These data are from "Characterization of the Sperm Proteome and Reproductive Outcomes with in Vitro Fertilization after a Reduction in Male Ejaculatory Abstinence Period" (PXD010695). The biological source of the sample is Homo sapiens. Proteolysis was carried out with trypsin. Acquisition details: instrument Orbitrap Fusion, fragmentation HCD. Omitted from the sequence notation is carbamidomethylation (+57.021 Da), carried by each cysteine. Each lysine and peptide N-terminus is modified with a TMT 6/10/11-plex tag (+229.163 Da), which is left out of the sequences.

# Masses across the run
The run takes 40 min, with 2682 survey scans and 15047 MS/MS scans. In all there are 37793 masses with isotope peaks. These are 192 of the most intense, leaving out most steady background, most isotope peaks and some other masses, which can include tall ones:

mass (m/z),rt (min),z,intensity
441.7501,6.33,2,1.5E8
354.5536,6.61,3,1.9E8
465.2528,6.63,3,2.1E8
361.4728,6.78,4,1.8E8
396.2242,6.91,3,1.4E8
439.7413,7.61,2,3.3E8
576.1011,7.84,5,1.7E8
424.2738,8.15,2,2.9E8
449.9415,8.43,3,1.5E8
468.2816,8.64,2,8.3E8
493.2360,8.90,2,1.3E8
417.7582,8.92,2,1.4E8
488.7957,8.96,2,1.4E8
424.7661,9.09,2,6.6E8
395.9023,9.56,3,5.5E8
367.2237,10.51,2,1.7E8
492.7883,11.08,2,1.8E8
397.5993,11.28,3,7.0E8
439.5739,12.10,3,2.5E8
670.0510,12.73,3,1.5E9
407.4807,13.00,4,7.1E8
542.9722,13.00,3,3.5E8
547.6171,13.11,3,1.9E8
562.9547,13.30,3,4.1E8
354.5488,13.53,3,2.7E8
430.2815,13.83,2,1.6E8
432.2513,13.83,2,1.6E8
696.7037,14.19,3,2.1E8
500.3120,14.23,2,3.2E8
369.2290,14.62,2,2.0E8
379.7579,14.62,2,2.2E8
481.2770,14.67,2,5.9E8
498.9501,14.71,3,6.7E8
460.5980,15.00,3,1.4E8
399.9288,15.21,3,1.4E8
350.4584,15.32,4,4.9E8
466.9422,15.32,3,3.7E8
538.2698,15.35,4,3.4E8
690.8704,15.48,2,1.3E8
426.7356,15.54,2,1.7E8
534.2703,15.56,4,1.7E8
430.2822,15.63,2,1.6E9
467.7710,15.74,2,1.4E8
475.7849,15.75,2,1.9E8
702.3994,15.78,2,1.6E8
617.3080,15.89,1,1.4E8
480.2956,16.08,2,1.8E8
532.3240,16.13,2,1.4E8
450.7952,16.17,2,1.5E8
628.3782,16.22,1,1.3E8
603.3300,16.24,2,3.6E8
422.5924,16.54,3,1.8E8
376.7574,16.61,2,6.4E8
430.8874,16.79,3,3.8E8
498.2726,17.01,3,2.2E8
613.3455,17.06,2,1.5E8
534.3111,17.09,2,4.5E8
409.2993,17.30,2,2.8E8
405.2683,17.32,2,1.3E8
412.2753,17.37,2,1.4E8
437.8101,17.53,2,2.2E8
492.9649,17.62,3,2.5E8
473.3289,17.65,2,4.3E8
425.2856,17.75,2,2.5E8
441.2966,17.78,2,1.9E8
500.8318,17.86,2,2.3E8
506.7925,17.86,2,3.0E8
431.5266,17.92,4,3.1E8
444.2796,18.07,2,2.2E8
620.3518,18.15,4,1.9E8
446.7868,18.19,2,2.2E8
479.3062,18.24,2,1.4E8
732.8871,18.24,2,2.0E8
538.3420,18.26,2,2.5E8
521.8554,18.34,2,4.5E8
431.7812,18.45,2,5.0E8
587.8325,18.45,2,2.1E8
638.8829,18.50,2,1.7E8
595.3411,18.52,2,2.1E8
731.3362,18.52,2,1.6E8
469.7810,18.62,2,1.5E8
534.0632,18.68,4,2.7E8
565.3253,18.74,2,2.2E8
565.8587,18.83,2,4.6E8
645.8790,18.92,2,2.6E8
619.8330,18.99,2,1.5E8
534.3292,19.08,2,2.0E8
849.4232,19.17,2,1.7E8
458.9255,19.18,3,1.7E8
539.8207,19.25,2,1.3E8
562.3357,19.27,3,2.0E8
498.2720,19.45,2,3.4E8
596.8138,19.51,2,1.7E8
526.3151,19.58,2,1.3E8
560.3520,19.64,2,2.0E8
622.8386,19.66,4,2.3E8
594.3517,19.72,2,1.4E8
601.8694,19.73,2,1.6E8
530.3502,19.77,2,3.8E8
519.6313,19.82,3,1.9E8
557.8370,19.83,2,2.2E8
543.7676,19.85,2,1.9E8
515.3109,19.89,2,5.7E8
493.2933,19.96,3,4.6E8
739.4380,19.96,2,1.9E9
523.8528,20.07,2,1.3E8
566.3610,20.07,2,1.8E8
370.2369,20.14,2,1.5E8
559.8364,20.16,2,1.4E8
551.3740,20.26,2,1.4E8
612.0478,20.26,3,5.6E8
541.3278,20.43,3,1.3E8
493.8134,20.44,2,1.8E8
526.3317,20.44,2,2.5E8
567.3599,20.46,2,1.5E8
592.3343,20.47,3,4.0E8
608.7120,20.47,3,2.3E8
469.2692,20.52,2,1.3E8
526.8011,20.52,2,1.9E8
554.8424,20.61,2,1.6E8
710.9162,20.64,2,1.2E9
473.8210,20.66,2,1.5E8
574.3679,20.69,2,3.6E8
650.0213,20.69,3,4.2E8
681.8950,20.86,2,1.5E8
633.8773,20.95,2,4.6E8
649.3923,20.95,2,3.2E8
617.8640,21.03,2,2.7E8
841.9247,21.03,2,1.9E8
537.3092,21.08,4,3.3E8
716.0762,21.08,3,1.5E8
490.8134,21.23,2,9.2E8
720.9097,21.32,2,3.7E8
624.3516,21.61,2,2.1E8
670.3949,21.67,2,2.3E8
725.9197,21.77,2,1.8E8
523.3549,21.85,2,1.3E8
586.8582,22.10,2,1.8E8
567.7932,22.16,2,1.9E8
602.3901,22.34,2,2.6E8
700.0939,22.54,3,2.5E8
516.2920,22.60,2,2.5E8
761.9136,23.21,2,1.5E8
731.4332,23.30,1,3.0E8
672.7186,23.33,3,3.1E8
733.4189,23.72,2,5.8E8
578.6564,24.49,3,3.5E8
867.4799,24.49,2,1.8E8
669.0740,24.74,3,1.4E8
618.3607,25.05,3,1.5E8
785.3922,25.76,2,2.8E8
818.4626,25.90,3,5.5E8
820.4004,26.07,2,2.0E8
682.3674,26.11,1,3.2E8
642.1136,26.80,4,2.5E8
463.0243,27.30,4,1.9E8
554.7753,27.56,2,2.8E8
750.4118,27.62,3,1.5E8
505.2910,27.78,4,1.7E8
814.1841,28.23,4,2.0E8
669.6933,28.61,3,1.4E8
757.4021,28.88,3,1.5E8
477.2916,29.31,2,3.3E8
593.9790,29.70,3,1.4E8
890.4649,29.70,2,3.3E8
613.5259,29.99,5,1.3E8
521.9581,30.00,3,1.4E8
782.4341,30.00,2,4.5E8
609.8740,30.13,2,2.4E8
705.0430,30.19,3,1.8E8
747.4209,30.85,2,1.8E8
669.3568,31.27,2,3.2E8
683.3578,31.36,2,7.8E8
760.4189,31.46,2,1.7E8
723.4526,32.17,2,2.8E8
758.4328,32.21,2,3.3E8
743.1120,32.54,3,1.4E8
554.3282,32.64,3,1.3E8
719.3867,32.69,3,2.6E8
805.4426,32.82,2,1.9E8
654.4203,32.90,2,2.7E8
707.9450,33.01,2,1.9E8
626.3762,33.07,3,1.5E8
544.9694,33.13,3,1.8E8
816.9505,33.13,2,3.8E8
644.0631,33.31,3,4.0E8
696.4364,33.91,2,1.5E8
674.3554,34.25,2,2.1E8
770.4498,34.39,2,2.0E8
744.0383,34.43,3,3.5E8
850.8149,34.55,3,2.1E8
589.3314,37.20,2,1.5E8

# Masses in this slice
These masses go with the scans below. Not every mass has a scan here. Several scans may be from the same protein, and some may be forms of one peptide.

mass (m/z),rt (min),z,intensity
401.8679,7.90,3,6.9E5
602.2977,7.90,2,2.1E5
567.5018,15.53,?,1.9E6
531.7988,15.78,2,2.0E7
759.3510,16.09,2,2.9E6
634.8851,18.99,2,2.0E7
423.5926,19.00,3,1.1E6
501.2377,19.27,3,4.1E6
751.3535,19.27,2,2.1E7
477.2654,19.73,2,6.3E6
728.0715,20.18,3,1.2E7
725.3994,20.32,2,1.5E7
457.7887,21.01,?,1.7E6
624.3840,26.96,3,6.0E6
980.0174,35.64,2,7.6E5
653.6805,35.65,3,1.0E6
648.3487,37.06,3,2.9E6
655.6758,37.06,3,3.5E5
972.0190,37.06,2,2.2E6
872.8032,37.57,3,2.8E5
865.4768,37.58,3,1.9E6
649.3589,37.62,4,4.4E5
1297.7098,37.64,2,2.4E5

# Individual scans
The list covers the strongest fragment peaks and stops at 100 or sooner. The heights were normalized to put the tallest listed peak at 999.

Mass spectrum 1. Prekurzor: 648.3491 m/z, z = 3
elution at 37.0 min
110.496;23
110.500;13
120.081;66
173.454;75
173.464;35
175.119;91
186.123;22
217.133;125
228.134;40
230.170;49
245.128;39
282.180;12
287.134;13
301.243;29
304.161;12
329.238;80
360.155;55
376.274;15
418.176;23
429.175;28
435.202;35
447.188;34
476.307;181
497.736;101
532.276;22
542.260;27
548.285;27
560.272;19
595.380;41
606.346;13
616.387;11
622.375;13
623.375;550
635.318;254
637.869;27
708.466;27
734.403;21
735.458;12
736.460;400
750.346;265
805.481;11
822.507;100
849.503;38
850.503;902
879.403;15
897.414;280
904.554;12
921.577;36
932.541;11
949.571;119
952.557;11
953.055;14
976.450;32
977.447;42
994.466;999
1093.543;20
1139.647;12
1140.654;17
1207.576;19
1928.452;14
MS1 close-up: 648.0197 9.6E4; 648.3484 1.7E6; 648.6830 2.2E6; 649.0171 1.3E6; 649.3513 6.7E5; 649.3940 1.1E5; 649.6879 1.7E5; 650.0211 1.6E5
Hits:
1. VFFLNVPFDSIMER (secure)
Source protein: Adenylate kinase 8 (AK8, Q96MA6)
Interpreted peaks: 994.466 [y8], 850.503 [b5], 623.375 [b3], 736.460 [b4], 897.414 [y7], 750.346 [y6], 635.318 [y5], 476.307 [b2], 217.133 [int(PF-28)], 949.571 [b6], 497.736 [y8^2+], 822.507 [a5], 175.119 [y1], 329.238 [b1], 120.081 [immonium F], 360.155 [int(PFD)], 230.170 [intact tag], 977.447 [y8-17], 595.380 [a3], 228.134 [int(LN)], 245.128 [int(PF)], 921.577 [a6], 435.202 [y3], 447.188 [int(PFDS)], 976.450 [y8-18], 301.243 [a1], 548.285 [y4], 708.466 [a4], 418.176 [y3-17], 1093.543 [y9], 1207.576 [y10], 560.272 [int(PFDSI)], 879.403 [y7-18], 287.134 [y2-17], 304.161 [y2], 932.541 [b6-17]

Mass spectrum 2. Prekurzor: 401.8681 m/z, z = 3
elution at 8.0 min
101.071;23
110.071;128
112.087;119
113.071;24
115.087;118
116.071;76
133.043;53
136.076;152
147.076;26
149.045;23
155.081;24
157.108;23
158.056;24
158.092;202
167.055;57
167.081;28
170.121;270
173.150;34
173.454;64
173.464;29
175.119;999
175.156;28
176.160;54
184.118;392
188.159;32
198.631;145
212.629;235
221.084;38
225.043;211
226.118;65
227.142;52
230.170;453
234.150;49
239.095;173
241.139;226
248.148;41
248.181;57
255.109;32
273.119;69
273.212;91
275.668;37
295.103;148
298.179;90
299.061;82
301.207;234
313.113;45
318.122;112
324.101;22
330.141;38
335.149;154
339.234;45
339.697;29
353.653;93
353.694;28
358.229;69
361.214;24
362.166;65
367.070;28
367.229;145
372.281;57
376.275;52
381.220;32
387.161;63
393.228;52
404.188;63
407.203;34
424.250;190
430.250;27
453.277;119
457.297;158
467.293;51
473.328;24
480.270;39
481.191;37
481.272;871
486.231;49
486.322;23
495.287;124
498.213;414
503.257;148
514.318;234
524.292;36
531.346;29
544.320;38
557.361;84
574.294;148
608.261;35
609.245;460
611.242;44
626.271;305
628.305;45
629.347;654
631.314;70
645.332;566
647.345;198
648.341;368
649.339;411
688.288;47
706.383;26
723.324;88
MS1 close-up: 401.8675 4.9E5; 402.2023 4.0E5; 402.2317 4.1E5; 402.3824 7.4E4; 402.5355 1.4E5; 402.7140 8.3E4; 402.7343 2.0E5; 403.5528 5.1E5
Hits:
1. HGGPQYCR (secure)
Source protein: Prostaglandin E synthase (PTGES, O14684)
Interpreted peaks: 175.119 [y1], 481.272 [b3], 609.245 [y4-17], 230.170 [intact tag], 498.213 [y3], 184.118 [b1^2+], 626.271 [y4], 212.629 [b2^2+], 241.139 [b3^2+], 158.092 [y1-17], 424.250 [b2], 335.149 [y2], 136.076 [immonium Y], 367.229 [b1], 110.071 [immonium H], 112.087 [immonium R-17], 453.277 [a3], 318.122 [y2-17], 353.653 [y5-17^2+], 723.324 [y5], 226.118 [int(PQ)], 362.166 [y5^2+], 133.043 [immonium C(cam)], 339.234 [a1], 481.191 [y3-17], 608.261 [y4-18], 353.694 [b5^2+], 706.383 [b5], 155.081 [int(GP)], 101.071 [immonium Q], 157.108 [y1-18], 324.101 [int(YC)]

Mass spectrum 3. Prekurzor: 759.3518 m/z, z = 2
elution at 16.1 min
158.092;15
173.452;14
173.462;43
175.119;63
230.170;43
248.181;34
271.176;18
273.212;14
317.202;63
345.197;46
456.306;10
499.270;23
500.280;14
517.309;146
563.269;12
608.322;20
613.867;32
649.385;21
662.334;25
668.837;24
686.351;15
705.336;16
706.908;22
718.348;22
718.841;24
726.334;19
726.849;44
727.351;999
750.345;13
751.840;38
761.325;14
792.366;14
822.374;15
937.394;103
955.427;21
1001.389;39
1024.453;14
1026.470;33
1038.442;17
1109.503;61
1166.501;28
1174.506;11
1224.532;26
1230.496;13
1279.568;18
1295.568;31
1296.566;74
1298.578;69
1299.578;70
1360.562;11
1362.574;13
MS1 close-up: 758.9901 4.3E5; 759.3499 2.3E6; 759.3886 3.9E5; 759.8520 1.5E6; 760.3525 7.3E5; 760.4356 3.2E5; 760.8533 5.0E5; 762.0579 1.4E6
Hits:
1. DM[+15.9949]AYCDTQLR (secure)
Source protein: Cytosolic 5'-nucleotidase 1B (NT5C1B, Q96P26)
Interpreted peaks: 727.351 [prec-64^2+], 517.309 [y4], 937.394 [b6-64], 175.119 [y1], 317.202 [a1], 1109.503 [y9-64], 345.197 [b1], 230.170 [intact tag], 1001.389 [b6], 1026.470 [y8], 1166.501 [b8-64], 662.334 [b4-64], 499.270 [b3-64], 955.427 [y7], 726.334 [b4], 271.176 [y2-17], 1038.442 [b7-64], 158.092 [y1-17], 792.366 [y6], 500.280 [y4-17], 750.345 [prec-18^2+], 1230.496 [b8], 563.269 [b3]

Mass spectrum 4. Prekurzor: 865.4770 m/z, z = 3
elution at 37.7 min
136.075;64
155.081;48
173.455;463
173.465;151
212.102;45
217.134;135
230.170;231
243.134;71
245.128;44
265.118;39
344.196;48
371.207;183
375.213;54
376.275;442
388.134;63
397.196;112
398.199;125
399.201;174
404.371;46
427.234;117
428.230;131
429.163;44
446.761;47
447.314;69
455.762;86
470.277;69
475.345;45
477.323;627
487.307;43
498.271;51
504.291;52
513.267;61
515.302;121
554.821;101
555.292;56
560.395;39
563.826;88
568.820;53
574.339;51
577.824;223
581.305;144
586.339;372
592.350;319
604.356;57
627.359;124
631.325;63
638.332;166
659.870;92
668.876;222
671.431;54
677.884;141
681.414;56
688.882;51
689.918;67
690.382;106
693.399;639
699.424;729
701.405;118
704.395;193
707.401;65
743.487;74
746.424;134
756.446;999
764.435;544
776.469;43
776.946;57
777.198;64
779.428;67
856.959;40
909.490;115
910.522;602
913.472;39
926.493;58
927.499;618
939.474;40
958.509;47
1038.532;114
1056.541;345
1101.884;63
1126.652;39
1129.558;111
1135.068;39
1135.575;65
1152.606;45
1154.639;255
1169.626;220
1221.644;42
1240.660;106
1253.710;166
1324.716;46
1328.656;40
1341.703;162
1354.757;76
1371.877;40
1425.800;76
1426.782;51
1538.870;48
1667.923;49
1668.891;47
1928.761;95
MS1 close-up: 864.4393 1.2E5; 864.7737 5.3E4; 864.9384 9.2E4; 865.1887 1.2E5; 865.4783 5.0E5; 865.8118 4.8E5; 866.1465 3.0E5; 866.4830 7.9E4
Hits:
1. DGLALGPGPFVTALEYATDTK (secure)
Source protein: Haloacid dehalogenase-like hydrolase domain-containing protein 2 (HDHD2, Q9H0R4)
Interpreted peaks: 756.446 [b6], 699.424 [b5], 693.399 [y4], 477.323 [y2], 927.499 [y6], 910.522 [b8], 764.435 [y5], 376.275 [y1], 586.339 [b4], 1056.541 [y7], 592.350 [y3], 1154.639 [b10], 230.170 [intact tag], 1169.626 [y8], 399.201 [int(PGPF)], 1253.710 [b11], 1341.703 [y10], 217.134 [int(PF-28)], 746.424 [y5-18], 515.302 [b3], 909.490 [y6-18], 1038.532 [y7-18], 1240.660 [y9], 1425.800 [b13], 1354.757 [b12], 243.134 [int(LE)], 136.075 [immonium Y], 681.414 [b5-18], 671.431 [a5], 498.271 [int(PGPFV)], 574.339 [y3-18], 1667.923 [b15], 155.081 [int(GP)], 344.196 [int(PFV)], 1538.870 [b14], 212.102 [int(GPG)], 1152.606 [y8-17], 245.128 [int(PF)], 487.307 [a3], 1126.652 [a10]

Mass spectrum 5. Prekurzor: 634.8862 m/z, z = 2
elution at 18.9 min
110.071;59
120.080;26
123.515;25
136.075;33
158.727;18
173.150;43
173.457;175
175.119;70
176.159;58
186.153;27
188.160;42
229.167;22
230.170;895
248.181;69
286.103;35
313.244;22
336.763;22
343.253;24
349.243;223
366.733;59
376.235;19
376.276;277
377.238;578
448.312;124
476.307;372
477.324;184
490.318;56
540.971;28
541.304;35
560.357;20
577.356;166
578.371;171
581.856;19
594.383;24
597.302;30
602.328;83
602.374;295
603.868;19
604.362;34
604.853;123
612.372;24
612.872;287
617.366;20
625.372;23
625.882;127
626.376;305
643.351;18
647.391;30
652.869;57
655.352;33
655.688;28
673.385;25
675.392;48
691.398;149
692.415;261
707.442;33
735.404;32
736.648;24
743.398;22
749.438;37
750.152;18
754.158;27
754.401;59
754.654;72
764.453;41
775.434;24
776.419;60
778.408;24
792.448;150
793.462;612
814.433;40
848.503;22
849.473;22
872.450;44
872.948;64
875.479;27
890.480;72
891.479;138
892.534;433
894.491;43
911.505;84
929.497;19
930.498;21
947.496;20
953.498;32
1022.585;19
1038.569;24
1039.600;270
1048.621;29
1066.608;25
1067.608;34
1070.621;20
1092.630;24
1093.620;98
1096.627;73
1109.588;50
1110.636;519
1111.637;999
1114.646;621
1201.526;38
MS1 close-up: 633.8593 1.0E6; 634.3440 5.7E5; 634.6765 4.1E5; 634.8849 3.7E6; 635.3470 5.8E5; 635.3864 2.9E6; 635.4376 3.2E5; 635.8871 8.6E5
Hits:
1. FVTNTTK (secure)
Source protein: Haloacid dehalogenase-like hydrolase domain-containing protein 2 (HDHD2, Q9H0R4)
Interpreted peaks: 230.170 [intact tag], 793.462 [y5], 377.238 [b1], 892.534 [y6], 476.307 [b2], 626.376 [prec-17^2+], 376.276 [y1], 692.415 [y4], 349.243 [a1], 477.324 [y2], 578.371 [y3], 577.356 [b3], 792.448 [b5], 691.398 [b4], 625.882 [prec-18^2+], 448.312 [a2], 675.392 [y4-17], 764.453 [a5], 875.479 [b6-18], 120.080 [immonium F], 673.385 [b4-18], 560.357 [y3-18]

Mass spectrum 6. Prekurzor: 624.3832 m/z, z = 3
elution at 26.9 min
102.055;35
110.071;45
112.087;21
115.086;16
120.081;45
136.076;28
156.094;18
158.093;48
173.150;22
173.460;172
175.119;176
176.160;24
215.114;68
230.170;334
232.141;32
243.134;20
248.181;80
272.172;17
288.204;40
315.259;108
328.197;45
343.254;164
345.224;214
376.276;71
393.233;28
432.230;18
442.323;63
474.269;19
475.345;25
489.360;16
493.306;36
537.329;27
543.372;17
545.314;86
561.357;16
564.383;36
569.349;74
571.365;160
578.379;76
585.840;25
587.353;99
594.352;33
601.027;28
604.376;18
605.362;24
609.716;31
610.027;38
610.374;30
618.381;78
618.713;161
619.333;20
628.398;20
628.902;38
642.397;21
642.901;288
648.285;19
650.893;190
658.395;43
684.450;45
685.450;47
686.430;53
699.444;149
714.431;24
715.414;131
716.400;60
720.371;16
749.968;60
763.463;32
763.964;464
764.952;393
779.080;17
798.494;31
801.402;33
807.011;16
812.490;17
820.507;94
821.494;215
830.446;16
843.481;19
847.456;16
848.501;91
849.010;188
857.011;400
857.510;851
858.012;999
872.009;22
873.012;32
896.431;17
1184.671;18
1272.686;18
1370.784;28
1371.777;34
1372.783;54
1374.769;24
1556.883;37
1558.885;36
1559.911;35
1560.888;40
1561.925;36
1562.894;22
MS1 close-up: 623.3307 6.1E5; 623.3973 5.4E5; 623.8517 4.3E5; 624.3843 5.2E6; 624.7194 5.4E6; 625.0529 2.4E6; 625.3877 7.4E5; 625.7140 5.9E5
Hits: no reliable match

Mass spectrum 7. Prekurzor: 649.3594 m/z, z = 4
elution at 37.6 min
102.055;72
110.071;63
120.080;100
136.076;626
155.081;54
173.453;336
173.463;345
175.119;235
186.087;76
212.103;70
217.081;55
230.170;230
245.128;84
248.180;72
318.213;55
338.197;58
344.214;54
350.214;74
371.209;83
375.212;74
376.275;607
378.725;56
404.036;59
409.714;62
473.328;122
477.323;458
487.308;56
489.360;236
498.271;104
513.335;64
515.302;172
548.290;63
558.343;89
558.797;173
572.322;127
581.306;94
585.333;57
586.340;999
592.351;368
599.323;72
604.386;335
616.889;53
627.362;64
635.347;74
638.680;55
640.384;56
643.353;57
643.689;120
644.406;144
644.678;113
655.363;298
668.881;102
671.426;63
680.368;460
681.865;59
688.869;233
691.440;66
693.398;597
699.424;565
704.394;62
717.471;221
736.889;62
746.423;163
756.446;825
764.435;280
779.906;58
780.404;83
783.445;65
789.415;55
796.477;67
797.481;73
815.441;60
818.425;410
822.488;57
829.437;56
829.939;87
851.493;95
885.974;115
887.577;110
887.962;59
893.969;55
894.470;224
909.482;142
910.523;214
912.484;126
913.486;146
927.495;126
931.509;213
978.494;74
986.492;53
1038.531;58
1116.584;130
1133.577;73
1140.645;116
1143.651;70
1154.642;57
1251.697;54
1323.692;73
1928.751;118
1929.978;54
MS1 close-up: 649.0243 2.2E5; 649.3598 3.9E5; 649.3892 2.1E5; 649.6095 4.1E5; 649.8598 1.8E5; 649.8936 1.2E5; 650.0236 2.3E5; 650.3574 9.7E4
Same neutral mass as scan 4, at another charge and at about the same time. Shared peaks include that scan's b8, b10, y1, y2, y3, y4, y5 and y6.
Hits:
1. DGLALGPGPFVTALEYATDTK (secure)
Source protein: Haloacid dehalogenase-like hydrolase domain-containing protein 2 (HDHD2, Q9H0R4)
Interpreted peaks: 586.340 [b4], 756.446 [b6], 136.076 [immonium Y], 376.275 [y1], 693.398 [y4], 699.424 [b5], 477.323 [y2], 592.351 [y3], 764.435 [y5], 230.170 [intact tag], 910.523 [b8], 515.302 [b3], 746.423 [y5-18], 909.482 [y6-18], 927.495 [y6], 498.271 [int(PGPFV)], 120.080 [immonium F], 558.343 [a4], 245.128 [int(PF)], 1323.692 [y10-18], 599.323 [int(PGPFVT)], 102.055 [immonium E], 212.103 [int(GPG)], 671.426 [a5], 1038.531 [y7-18], 338.197 [y4-18^2+], 1154.642 [b10], 487.308 [a3], 217.081 [int(TD)], 155.081 [int(GP)]

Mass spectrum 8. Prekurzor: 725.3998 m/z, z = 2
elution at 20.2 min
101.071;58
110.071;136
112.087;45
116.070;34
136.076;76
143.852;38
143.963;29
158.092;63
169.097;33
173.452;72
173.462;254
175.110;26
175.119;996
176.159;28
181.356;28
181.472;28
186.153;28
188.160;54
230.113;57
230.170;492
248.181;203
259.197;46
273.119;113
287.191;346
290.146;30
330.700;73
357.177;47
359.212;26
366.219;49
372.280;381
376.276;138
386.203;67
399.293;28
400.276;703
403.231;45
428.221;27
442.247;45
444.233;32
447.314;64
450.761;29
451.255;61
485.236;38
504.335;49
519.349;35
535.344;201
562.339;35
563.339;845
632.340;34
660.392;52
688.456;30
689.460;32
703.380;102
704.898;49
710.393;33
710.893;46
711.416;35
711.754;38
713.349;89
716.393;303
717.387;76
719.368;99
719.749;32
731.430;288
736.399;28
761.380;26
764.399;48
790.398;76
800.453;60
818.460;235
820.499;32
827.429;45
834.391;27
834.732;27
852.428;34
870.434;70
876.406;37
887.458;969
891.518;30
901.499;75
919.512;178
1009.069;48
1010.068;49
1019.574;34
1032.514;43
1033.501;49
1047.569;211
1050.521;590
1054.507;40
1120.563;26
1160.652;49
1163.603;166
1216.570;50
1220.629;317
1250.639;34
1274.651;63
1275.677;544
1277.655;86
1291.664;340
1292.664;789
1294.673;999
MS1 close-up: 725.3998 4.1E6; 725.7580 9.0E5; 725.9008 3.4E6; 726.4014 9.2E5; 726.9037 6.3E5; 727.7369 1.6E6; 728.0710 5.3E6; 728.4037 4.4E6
Hits:
1. GIYPASTQLDR (secure)
Source protein: Cytosolic 5'-nucleotidase 1B (NT5C1B, Q96P26)
Interpreted peaks: 175.119 [y1], 887.458 [y8], 563.339 [b3], 400.276 [b2], 1050.521 [y9], 1275.677 [b10], 230.170 [intact tag], 372.280 [a2], 287.191 [b1], 716.393 [prec-18^2+], 731.430 [b5], 818.460 [b6], 1047.569 [b8], 535.344 [a3], 919.512 [b7], 1163.603 [y10], 273.119 [y2-17], 719.368 [y6], 790.398 [y7], 136.076 [immonium Y], 901.499 [b7-18], 870.434 [y8-17], 386.203 [y3-17], 158.092 [y1-17], 800.453 [b6-18], 101.071 [immonium Q], 230.113 [int(TQ)], 660.392 [b4], 1160.652 [b9], 1033.501 [y9-17], 357.177 [int(QLD)], 259.197 [a1], 403.231 [y3], 112.087 [immonium R-17], 1032.514 [y9-18], 485.236 [int(PASTQ)], 1019.574 [a8], 632.340 [y5], 169.097 [int(PA)], 444.233 [y8^2+], 290.146 [y2], 891.518 [a7]

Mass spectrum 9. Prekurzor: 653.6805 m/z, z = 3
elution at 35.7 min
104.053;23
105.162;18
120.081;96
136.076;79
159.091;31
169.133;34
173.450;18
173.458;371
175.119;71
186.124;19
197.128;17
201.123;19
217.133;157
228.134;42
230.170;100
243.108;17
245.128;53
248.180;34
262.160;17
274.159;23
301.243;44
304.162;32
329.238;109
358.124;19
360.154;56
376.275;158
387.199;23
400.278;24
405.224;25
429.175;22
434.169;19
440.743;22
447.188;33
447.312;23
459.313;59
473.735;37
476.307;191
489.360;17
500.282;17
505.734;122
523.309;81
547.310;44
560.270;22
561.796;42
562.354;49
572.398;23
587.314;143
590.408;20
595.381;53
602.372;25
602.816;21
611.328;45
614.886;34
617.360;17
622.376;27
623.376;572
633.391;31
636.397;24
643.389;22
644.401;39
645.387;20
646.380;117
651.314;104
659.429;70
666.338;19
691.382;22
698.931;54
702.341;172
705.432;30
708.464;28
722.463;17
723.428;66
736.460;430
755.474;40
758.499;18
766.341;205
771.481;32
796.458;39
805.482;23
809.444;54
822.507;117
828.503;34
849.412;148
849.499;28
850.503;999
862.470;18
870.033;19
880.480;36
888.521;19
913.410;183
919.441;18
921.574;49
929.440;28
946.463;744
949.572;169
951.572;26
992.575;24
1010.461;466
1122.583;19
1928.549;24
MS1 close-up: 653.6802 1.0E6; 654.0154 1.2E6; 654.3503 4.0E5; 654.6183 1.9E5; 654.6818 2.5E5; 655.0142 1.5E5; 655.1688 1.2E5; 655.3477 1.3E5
Against scan 1, this peptide measures about 15.99 Da heavier. Shared peaks include that scan's b1, b2, b3, b4, b5, b6, y1 and y2. Moved by the same mass, divided by the ion's charge: scan 1's y5 to 651.314, y6 to 766.341, y7 to 913.410, y8 to 1010.461, y8^2+ to 505.734.
Hits:
1. VFFLNVPFDSIM[+15.9949]ER (secure)
Source protein: Adenylate kinase 8 (AK8, Q96MA6)
Interpreted peaks: 850.503 [b5], 946.463 [y8-64], 623.376 [b3], 1010.461 [y8], 736.460 [b4], 766.341 [y6], 476.307 [b2], 913.410 [y7], 702.341 [y6-64], 949.572 [b6], 217.133 [int(PF-28)], 849.412 [y7-64], 587.314 [y5-64], 505.734 [y8^2+], 822.507 [a5], 329.238 [b1], 651.314 [y5], 230.170 [intact tag], 120.081 [immonium F], 175.119 [y1], 360.154 [int(PFD)], 245.128 [int(PF)], 595.381 [a3], 921.574 [a6], 301.243 [a1], 228.134 [int(LN)], 473.735 [y8-64^2+], 169.133 [int(VP-28)], 447.188 [int(PFDS)], 304.162 [y2], 708.464 [a4], 104.053 [immonium M], 387.199 [y3-64], 560.270 [int(PFDSI)], 201.123 [int(SI)], 434.169 [y3-17], 197.128 [int(VP)], 500.282 [y4-64]

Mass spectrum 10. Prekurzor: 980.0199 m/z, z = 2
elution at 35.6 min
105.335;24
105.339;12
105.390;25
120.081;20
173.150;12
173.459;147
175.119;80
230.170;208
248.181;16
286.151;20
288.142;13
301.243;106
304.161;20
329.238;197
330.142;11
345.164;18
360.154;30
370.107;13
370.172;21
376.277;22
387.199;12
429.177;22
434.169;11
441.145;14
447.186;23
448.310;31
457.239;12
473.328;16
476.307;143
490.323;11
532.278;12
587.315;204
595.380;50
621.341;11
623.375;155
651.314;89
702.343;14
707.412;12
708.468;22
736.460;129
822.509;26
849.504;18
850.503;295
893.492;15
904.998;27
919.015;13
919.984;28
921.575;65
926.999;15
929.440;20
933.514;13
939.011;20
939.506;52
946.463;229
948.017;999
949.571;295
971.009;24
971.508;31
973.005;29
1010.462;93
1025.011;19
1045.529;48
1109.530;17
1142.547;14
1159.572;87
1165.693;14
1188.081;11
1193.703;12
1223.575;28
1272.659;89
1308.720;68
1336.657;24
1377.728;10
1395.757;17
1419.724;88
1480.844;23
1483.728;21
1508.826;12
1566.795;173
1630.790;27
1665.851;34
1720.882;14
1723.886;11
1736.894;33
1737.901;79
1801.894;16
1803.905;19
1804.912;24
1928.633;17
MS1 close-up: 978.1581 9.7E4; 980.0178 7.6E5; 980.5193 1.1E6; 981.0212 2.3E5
Same neutral mass as scan 9, in a different charge state and at about the same time. Recurring here: scan 9's b3, b4, b5, b6, y1, y2, y5 and y8.
Hits:
1. VFFLNVPFDSIM[+15.9949]ER (secure)
Source protein: Adenylate kinase 8 (AK8, Q96MA6)
Interpreted peaks: 948.017 [prec-64^2+], 850.503 [b5], 949.571 [b6], 946.463 [y8-64], 230.170 [intact tag], 587.315 [y5-64], 329.238 [b1], 1566.795 [y13-64], 623.375 [b3], 476.307 [b2], 736.460 [b4], 301.243 [a1], 1010.462 [y8], 1272.659 [y11-64], 651.314 [y5], 1419.724 [y12-64], 1159.572 [y10-64], 175.119 [y1], 1308.720 [b9], 921.575 [a6], 595.380 [a3], 1045.529 [y9-64], 448.310 [a2], 971.508 [prec-17^2+], 360.154 [int(PFD)], 1223.575 [y10], 1630.790 [y13], 822.509 [a5], 1336.657 [y11], 971.009 [prec-18^2+], 1480.844 [a11], 447.186 [int(PFDS)], 708.468 [a4], 1483.728 [y12], 120.081 [immonium F], 304.161 [y2], 286.151 [y2-18], 1395.757 [b10], 1109.530 [y9], 1165.693 [a8], 702.343 [y6-64], 1508.826 [b11], 387.199 [y3-64], 1193.703 [b8], 434.169 [y3-17]

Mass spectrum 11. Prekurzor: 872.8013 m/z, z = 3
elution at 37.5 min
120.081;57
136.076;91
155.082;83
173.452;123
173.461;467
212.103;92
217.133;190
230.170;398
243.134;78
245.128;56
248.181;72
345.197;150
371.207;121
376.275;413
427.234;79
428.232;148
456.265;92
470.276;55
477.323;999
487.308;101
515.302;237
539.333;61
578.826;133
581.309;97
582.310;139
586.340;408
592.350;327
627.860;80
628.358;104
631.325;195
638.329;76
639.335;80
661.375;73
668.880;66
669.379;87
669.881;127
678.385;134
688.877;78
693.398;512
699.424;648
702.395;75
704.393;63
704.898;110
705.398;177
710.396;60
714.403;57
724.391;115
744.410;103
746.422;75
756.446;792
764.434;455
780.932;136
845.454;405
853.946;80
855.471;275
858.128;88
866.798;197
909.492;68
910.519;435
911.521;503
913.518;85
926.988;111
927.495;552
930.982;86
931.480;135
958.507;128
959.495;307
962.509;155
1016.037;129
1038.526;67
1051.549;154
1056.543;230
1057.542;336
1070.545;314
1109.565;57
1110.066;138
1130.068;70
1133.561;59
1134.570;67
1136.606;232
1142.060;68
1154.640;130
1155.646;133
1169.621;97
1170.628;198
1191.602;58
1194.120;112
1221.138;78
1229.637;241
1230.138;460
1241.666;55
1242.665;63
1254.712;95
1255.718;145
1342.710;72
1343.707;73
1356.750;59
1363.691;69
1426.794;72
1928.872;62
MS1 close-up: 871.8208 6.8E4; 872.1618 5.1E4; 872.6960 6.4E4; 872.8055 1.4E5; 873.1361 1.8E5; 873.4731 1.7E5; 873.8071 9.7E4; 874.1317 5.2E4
Compared with scan 4, this peptide measures about 21.97 Da heavier. Shared peaks include scan 4's b8, b10, y1, y2, y3, y4, y5 and y6. Shifted by that mass: scan 4's y8 to 1191.602, y10 to 1363.691.
Hits:
1. DGLALGPGPFVTALEYATDTK, carrying a sodium ion in place of a proton (+21.982 Da) at an undetermined site (probable)
Source protein: Haloacid dehalogenase-like hydrolase domain-containing protein 2 (HDHD2, Q9H0R4)
Interpreted peaks: 477.323 [y2], 756.446 [b6], 699.424 [b5], 927.495 [y6], 693.398 [y4], 911.521 [b8 M+1], 764.434 [y5], 910.519 [b8], 376.275 [y1], 586.340 [b4], 230.170 [intact tag], 592.350 [y3], 959.495 [y16^2+], 515.302 [b3], 1136.606 [y20^2+], 866.798 [prec-18^3+], 217.133 [int(PF-28)], 1051.549 [y18^2+], 345.197 [b1], 931.480 [y15^2+ M+1], 1155.646 [b10 M+1], 1154.640 [b10], 1016.037 [y17^2+], 487.308 [a3], 212.103 [int(GPG)], 136.076 [immonium Y], 930.982 [y15^2+], 155.082 [int(GP)], 853.946 [y13^2+], 746.422 [y5-18], 1363.691 [y10], 909.492 [y6-18], 1191.602 [y8], 120.081 [immonium F], 245.128 [int(PF)]

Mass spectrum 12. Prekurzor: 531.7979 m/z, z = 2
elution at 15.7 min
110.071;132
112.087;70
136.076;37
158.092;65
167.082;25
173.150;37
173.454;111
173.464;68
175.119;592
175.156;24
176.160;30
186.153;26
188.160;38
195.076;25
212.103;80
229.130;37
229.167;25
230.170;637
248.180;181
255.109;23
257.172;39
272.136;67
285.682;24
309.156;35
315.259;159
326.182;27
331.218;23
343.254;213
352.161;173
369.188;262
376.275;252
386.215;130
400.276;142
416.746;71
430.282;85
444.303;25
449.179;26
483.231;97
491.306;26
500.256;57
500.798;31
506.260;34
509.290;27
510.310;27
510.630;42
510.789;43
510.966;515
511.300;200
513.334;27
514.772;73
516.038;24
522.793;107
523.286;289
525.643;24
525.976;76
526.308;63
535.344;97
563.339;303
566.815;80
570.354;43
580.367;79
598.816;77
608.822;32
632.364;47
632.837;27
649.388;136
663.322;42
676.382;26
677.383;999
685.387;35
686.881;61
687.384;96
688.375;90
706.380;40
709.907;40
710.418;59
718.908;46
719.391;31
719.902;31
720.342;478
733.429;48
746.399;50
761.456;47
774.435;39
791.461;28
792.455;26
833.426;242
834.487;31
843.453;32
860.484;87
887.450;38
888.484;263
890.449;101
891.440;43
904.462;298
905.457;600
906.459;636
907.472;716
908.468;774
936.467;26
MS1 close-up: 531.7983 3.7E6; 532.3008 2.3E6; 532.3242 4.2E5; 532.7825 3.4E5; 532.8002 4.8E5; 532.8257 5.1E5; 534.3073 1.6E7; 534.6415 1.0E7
Hits:
1. LGYNPNR (secure)
Source protein: Adenylate kinase 8 (AK8, Q96MA6)
Interpreted peaks: 677.383 [b4], 230.170 [intact tag], 175.119 [y1], 720.342 [y6], 563.339 [b3], 523.286 [prec-17^2+], 888.484 [b6], 369.188 [y3-17], 343.254 [b1], 352.161 [y6-17^2+], 315.259 [a1], 400.276 [b2], 649.388 [a4], 386.215 [y3], 522.793 [prec-18^2+], 483.231 [y4-17], 535.344 [a3], 860.484 [a6], 112.087 [immonium R-17], 272.136 [y2-17], 158.092 [y1-17], 500.256 [y4], 663.322 [y5], 774.435 [b5], 136.076 [immonium Y]

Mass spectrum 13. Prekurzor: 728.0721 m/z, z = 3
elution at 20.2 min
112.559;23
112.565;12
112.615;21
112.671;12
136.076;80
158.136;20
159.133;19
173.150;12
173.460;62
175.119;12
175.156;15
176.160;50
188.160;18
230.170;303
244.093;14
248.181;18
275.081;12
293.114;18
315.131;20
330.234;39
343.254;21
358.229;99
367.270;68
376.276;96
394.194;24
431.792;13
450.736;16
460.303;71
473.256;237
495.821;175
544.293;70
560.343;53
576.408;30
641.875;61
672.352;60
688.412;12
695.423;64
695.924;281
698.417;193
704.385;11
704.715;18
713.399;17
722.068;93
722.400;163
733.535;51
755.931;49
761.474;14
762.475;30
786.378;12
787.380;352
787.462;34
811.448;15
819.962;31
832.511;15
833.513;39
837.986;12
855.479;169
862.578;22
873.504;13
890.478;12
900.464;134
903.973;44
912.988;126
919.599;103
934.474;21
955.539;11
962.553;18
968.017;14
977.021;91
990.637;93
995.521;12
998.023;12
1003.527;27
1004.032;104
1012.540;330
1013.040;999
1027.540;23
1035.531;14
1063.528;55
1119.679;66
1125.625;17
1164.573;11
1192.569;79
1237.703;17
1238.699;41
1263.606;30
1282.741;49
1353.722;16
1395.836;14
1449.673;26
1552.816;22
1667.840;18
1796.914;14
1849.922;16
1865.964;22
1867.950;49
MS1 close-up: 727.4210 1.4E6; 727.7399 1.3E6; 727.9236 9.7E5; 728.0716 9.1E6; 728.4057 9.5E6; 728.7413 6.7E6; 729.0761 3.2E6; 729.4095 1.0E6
Hits:
1. QDAQDLYEAGEKK (secure)
Source protein: Annexin A4 (ANXA4, P09525)
Interpreted peaks: 787.380 [b5], 230.170 [intact tag], 473.256 [b2], 698.417 [y8^2+], 495.821 [y5^2+], 855.479 [y11^2+], 722.400 [prec-17^3+], 900.464 [b6], 912.988 [y12^2+], 919.599 [y4], 358.229 [b1], 376.276 [y1], 722.068 [prec-18^3+], 990.637 [y5], 136.076 [immonium Y], 1192.569 [b8], 460.303 [y4^2+], 544.293 [b3], 367.270 [y2^2+], 1119.679 [y6], 641.875 [y7^2+], 672.352 [b4], 1063.528 [b7], 560.343 [y6^2+], 733.535 [y2], 755.931 [y9^2+], 1282.741 [y7], 903.973 [b12^2+], 330.234 [a1], 819.962 [y10^2+], 1263.606 [b9], 1449.673 [b11], 862.578 [y3], 315.131 [int(DAQ)], 293.114 [int(YE)], 811.448 [y10-17^2+], 1035.531 [a7], 244.093 [int(QD)], 1395.836 [y8], 431.792 [y3^2+], 1164.573 [a8]

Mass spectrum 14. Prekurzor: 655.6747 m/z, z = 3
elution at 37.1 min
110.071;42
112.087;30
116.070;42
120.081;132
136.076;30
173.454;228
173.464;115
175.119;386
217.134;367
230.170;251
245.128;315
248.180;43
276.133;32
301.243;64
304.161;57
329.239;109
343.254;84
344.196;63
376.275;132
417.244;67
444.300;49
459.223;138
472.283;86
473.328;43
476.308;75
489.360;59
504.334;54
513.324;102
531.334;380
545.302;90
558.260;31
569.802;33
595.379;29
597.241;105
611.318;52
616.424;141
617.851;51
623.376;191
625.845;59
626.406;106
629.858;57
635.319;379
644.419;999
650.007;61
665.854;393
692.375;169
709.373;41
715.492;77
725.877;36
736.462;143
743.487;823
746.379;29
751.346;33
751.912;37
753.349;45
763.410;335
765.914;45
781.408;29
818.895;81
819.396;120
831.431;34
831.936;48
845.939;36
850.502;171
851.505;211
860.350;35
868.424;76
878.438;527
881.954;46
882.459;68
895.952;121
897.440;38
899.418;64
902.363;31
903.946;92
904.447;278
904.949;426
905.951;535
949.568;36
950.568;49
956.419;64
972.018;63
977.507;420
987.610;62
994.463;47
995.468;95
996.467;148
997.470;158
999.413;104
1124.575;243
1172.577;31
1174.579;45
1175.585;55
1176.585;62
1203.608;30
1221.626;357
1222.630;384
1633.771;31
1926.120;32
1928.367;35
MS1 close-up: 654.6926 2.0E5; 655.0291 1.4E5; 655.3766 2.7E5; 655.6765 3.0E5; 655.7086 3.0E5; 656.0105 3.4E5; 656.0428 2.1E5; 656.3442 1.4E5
Compared with scan 1, the neutral mass is about 21.98 Da heavier. Shared peaks include scan 1's b2, b3, b4, b5, b6, y1, y2 and y5.
Hits:
1. VFFLNVPFDSIMER plus a sodium ion in place of a proton (+21.982 Da), site not determined (probable)
Source protein: Adenylate kinase 8 (AK8, Q96MA6)
Interpreted peaks: 175.119 [y1], 635.319 [y5], 230.170 [intact tag], 623.376 [b3], 850.502 [b5], 736.462 [b4], 120.081 [immonium F], 819.396 [y13^2+ M+1], 329.239 [b1], 999.413 [y8-17], 818.895 [y13^2+], 476.308 [b2], 301.243 [a1], 650.007 [prec-17^3+], 304.161 [y2], 949.568 [b6], 558.260 [y9^2+], 902.363 [y7-17], 112.087 [immonium R-17], 595.379 [a3]

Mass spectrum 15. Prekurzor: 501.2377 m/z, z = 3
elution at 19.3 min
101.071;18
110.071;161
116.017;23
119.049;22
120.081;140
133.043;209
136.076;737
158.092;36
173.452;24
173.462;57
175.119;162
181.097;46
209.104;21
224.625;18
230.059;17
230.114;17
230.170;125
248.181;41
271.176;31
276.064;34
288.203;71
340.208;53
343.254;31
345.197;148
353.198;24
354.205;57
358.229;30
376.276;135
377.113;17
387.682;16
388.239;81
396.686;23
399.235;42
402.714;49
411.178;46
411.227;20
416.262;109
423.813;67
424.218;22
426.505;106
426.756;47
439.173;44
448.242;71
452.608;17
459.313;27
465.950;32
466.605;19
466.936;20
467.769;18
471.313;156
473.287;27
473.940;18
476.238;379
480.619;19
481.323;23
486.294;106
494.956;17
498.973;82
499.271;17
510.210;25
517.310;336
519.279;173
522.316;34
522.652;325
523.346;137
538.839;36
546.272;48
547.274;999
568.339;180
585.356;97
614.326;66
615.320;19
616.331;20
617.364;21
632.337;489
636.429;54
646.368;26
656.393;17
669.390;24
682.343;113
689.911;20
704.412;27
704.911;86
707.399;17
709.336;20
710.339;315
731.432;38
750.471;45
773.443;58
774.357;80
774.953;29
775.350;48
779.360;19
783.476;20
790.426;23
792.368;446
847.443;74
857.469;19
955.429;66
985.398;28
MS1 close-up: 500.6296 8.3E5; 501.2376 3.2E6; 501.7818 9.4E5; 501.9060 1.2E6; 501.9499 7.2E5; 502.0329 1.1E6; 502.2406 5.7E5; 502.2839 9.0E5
Against scan 3, this peptide measures about 16.00 Da lighter. Recurring here: scan 3's b1, y1, y4, y6 and y7. Shifted by that mass: scan 3's b3 to 547.274, b4 to 710.339, b6 to 985.398.
Hits:
1. DMAYCDTQLR (secure)
Source protein: Cytosolic 5'-nucleotidase 1B (NT5C1B, Q96P26)
Interpreted peaks: 547.274 [b3], 136.076 [immonium Y], 632.337 [y5], 792.368 [y6], 476.238 [b2], 517.310 [y4], 710.339 [b4], 133.043 [immonium C(cam)], 519.279 [a3], 175.119 [y1], 345.197 [b1], 230.170 [intact tag], 682.343 [a4], 416.262 [y3], 774.357 [y6-18], 288.203 [y2], 448.242 [a2], 614.326 [y5-18], 955.429 [y7], 399.235 [y3-17], 158.092 [y1-17], 276.064 [int(CD)], 271.176 [y2-17], 985.398 [b6], 396.686 [y6^2+], 101.071 [immonium Q], 230.114 [int(TQ)], 377.113 [int(CDT)], 387.682 [y6-18^2+]
Likely interfering peptide: IQNAGGSVMIQR (3+, m/z 501.62): 471.313 [b2], 585.356 [b3], 646.368 [y5], 656.393 [b4], 790.426 [y7], 847.443 [y8], 857.469 [b7]

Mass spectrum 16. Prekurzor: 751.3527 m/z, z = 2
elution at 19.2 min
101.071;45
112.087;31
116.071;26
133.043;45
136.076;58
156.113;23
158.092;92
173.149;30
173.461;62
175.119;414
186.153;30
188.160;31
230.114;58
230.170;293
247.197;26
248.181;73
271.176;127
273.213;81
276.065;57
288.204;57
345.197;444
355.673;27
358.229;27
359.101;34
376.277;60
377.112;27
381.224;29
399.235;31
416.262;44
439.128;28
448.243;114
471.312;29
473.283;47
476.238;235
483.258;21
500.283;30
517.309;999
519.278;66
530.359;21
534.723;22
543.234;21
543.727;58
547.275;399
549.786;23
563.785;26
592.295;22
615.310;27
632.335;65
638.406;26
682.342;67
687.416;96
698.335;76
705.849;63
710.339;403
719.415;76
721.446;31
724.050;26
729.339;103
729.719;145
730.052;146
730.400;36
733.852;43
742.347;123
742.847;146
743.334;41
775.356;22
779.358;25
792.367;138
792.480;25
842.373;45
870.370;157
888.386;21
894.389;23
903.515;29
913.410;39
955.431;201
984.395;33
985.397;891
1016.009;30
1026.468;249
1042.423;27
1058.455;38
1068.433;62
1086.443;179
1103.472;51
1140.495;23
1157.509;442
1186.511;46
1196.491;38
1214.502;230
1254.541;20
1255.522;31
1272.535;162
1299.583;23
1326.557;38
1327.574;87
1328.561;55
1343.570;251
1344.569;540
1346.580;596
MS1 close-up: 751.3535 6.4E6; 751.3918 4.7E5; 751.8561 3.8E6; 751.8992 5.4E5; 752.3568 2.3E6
The same neutral mass as scan 15, at another charge and at about the same time. Recurring here: scan 15's b6, y1, y2, y3, y4, y5, y6 and y7.
Hits:
1. DMAYCDTQLR (secure)
Source protein: Cytosolic 5'-nucleotidase 1B (NT5C1B, Q96P26)
Interpreted peaks: 517.309 [y4], 985.397 [b6], 345.197 [b1], 1157.509 [y9], 175.119 [y1], 710.339 [b4], 547.275 [b3], 230.170 [intact tag], 1026.468 [y8], 476.238 [b2], 1214.502 [b8], 955.431 [y7], 1086.443 [b7], 870.370 [b5], 742.847 [prec-17^2+], 792.367 [y6], 271.176 [y2-17], 742.347 [prec-18^2+], 448.243 [a2], 158.092 [y1-17], 682.342 [a4], 519.278 [a3], 632.335 [y5], 1068.433 [b7-18], 136.076 [immonium Y], 230.114 [int(TQ)], 288.204 [y2], 276.065 [int(CD)], 1186.511 [a8], 101.071 [immonium Q], 133.043 [immonium C(cam)], 842.373 [a5], 416.262 [y3], 1058.455 [a7], 1196.491 [b8-18], 359.101 [int(CDT-18)], 399.235 [y3-17], 112.087 [immonium R-17], 500.283 [y4-17], 439.128 [int(YCD)], 377.112 [int(CDT)], 615.310 [y5-17]

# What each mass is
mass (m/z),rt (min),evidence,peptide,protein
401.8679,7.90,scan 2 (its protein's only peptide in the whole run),HGGPQYCR,PTGES (rests on one peptide)
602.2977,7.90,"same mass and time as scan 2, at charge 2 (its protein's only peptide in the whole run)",HGGPQYCR,PTGES (rests on one peptide)
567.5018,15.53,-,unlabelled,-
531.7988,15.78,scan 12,LGYNPNR,AK8
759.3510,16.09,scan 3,DM[+15.9949]AYCDTQLR,NT5C1B
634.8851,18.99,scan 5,FVTNTTK,HDHD2
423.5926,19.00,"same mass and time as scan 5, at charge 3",FVTNTTK,HDHD2
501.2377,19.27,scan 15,DMAYCDTQLR,NT5C1B
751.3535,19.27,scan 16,DMAYCDTQLR,NT5C1B
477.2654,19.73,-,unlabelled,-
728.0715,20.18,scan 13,QDAQDLYEAGEKK,ANXA4
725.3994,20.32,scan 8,GIYPASTQLDR,NT5C1B
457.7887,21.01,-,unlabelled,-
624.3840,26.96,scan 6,unlabelled,-
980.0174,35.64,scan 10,VFFLNVPFDSIM[+15.9949]ER,AK8
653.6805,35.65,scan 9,VFFLNVPFDSIM[+15.9949]ER,AK8
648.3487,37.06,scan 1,VFFLNVPFDSIMER,AK8
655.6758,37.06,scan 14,VFFLNVPFDSIMER + a sodium ion in place of a proton (+21.982 Da) (site open),AK8
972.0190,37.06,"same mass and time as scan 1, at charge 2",VFFLNVPFDSIMER,AK8
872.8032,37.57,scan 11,DGLALGPGPFVTALEYATDTK + a sodium ion in place of a proton (+21.982 Da) (site open),HDHD2
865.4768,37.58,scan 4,DGLALGPGPFVTALEYATDTK,HDHD2
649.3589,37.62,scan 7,DGLALGPGPFVTALEYATDTK,HDHD2
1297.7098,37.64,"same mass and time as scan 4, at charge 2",DGLALGPGPFVTALEYATDTK,HDHD2

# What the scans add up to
- Scans 1, 9, 10, 12 and 14: 2 peptides of Adenylate kinase 8 (AK8, Q96MA6). These scans cover residues 368-388 of its 479 residues.
- Scans 3, 8, 15 and 16: 2 peptides of Cytosolic 5'-nucleotidase 1B (NT5C1B, Q96P26). These scans cover residues 251-261 and 454-463 of its 610 residues.
- Scans 4, 5, 7 and 11: 2 peptides of Haloacid dehalogenase-like hydrolase domain-containing protein 2 (HDHD2, Q9H0R4). These scans cover residues 44-50 and 153-173 of its 259 residues.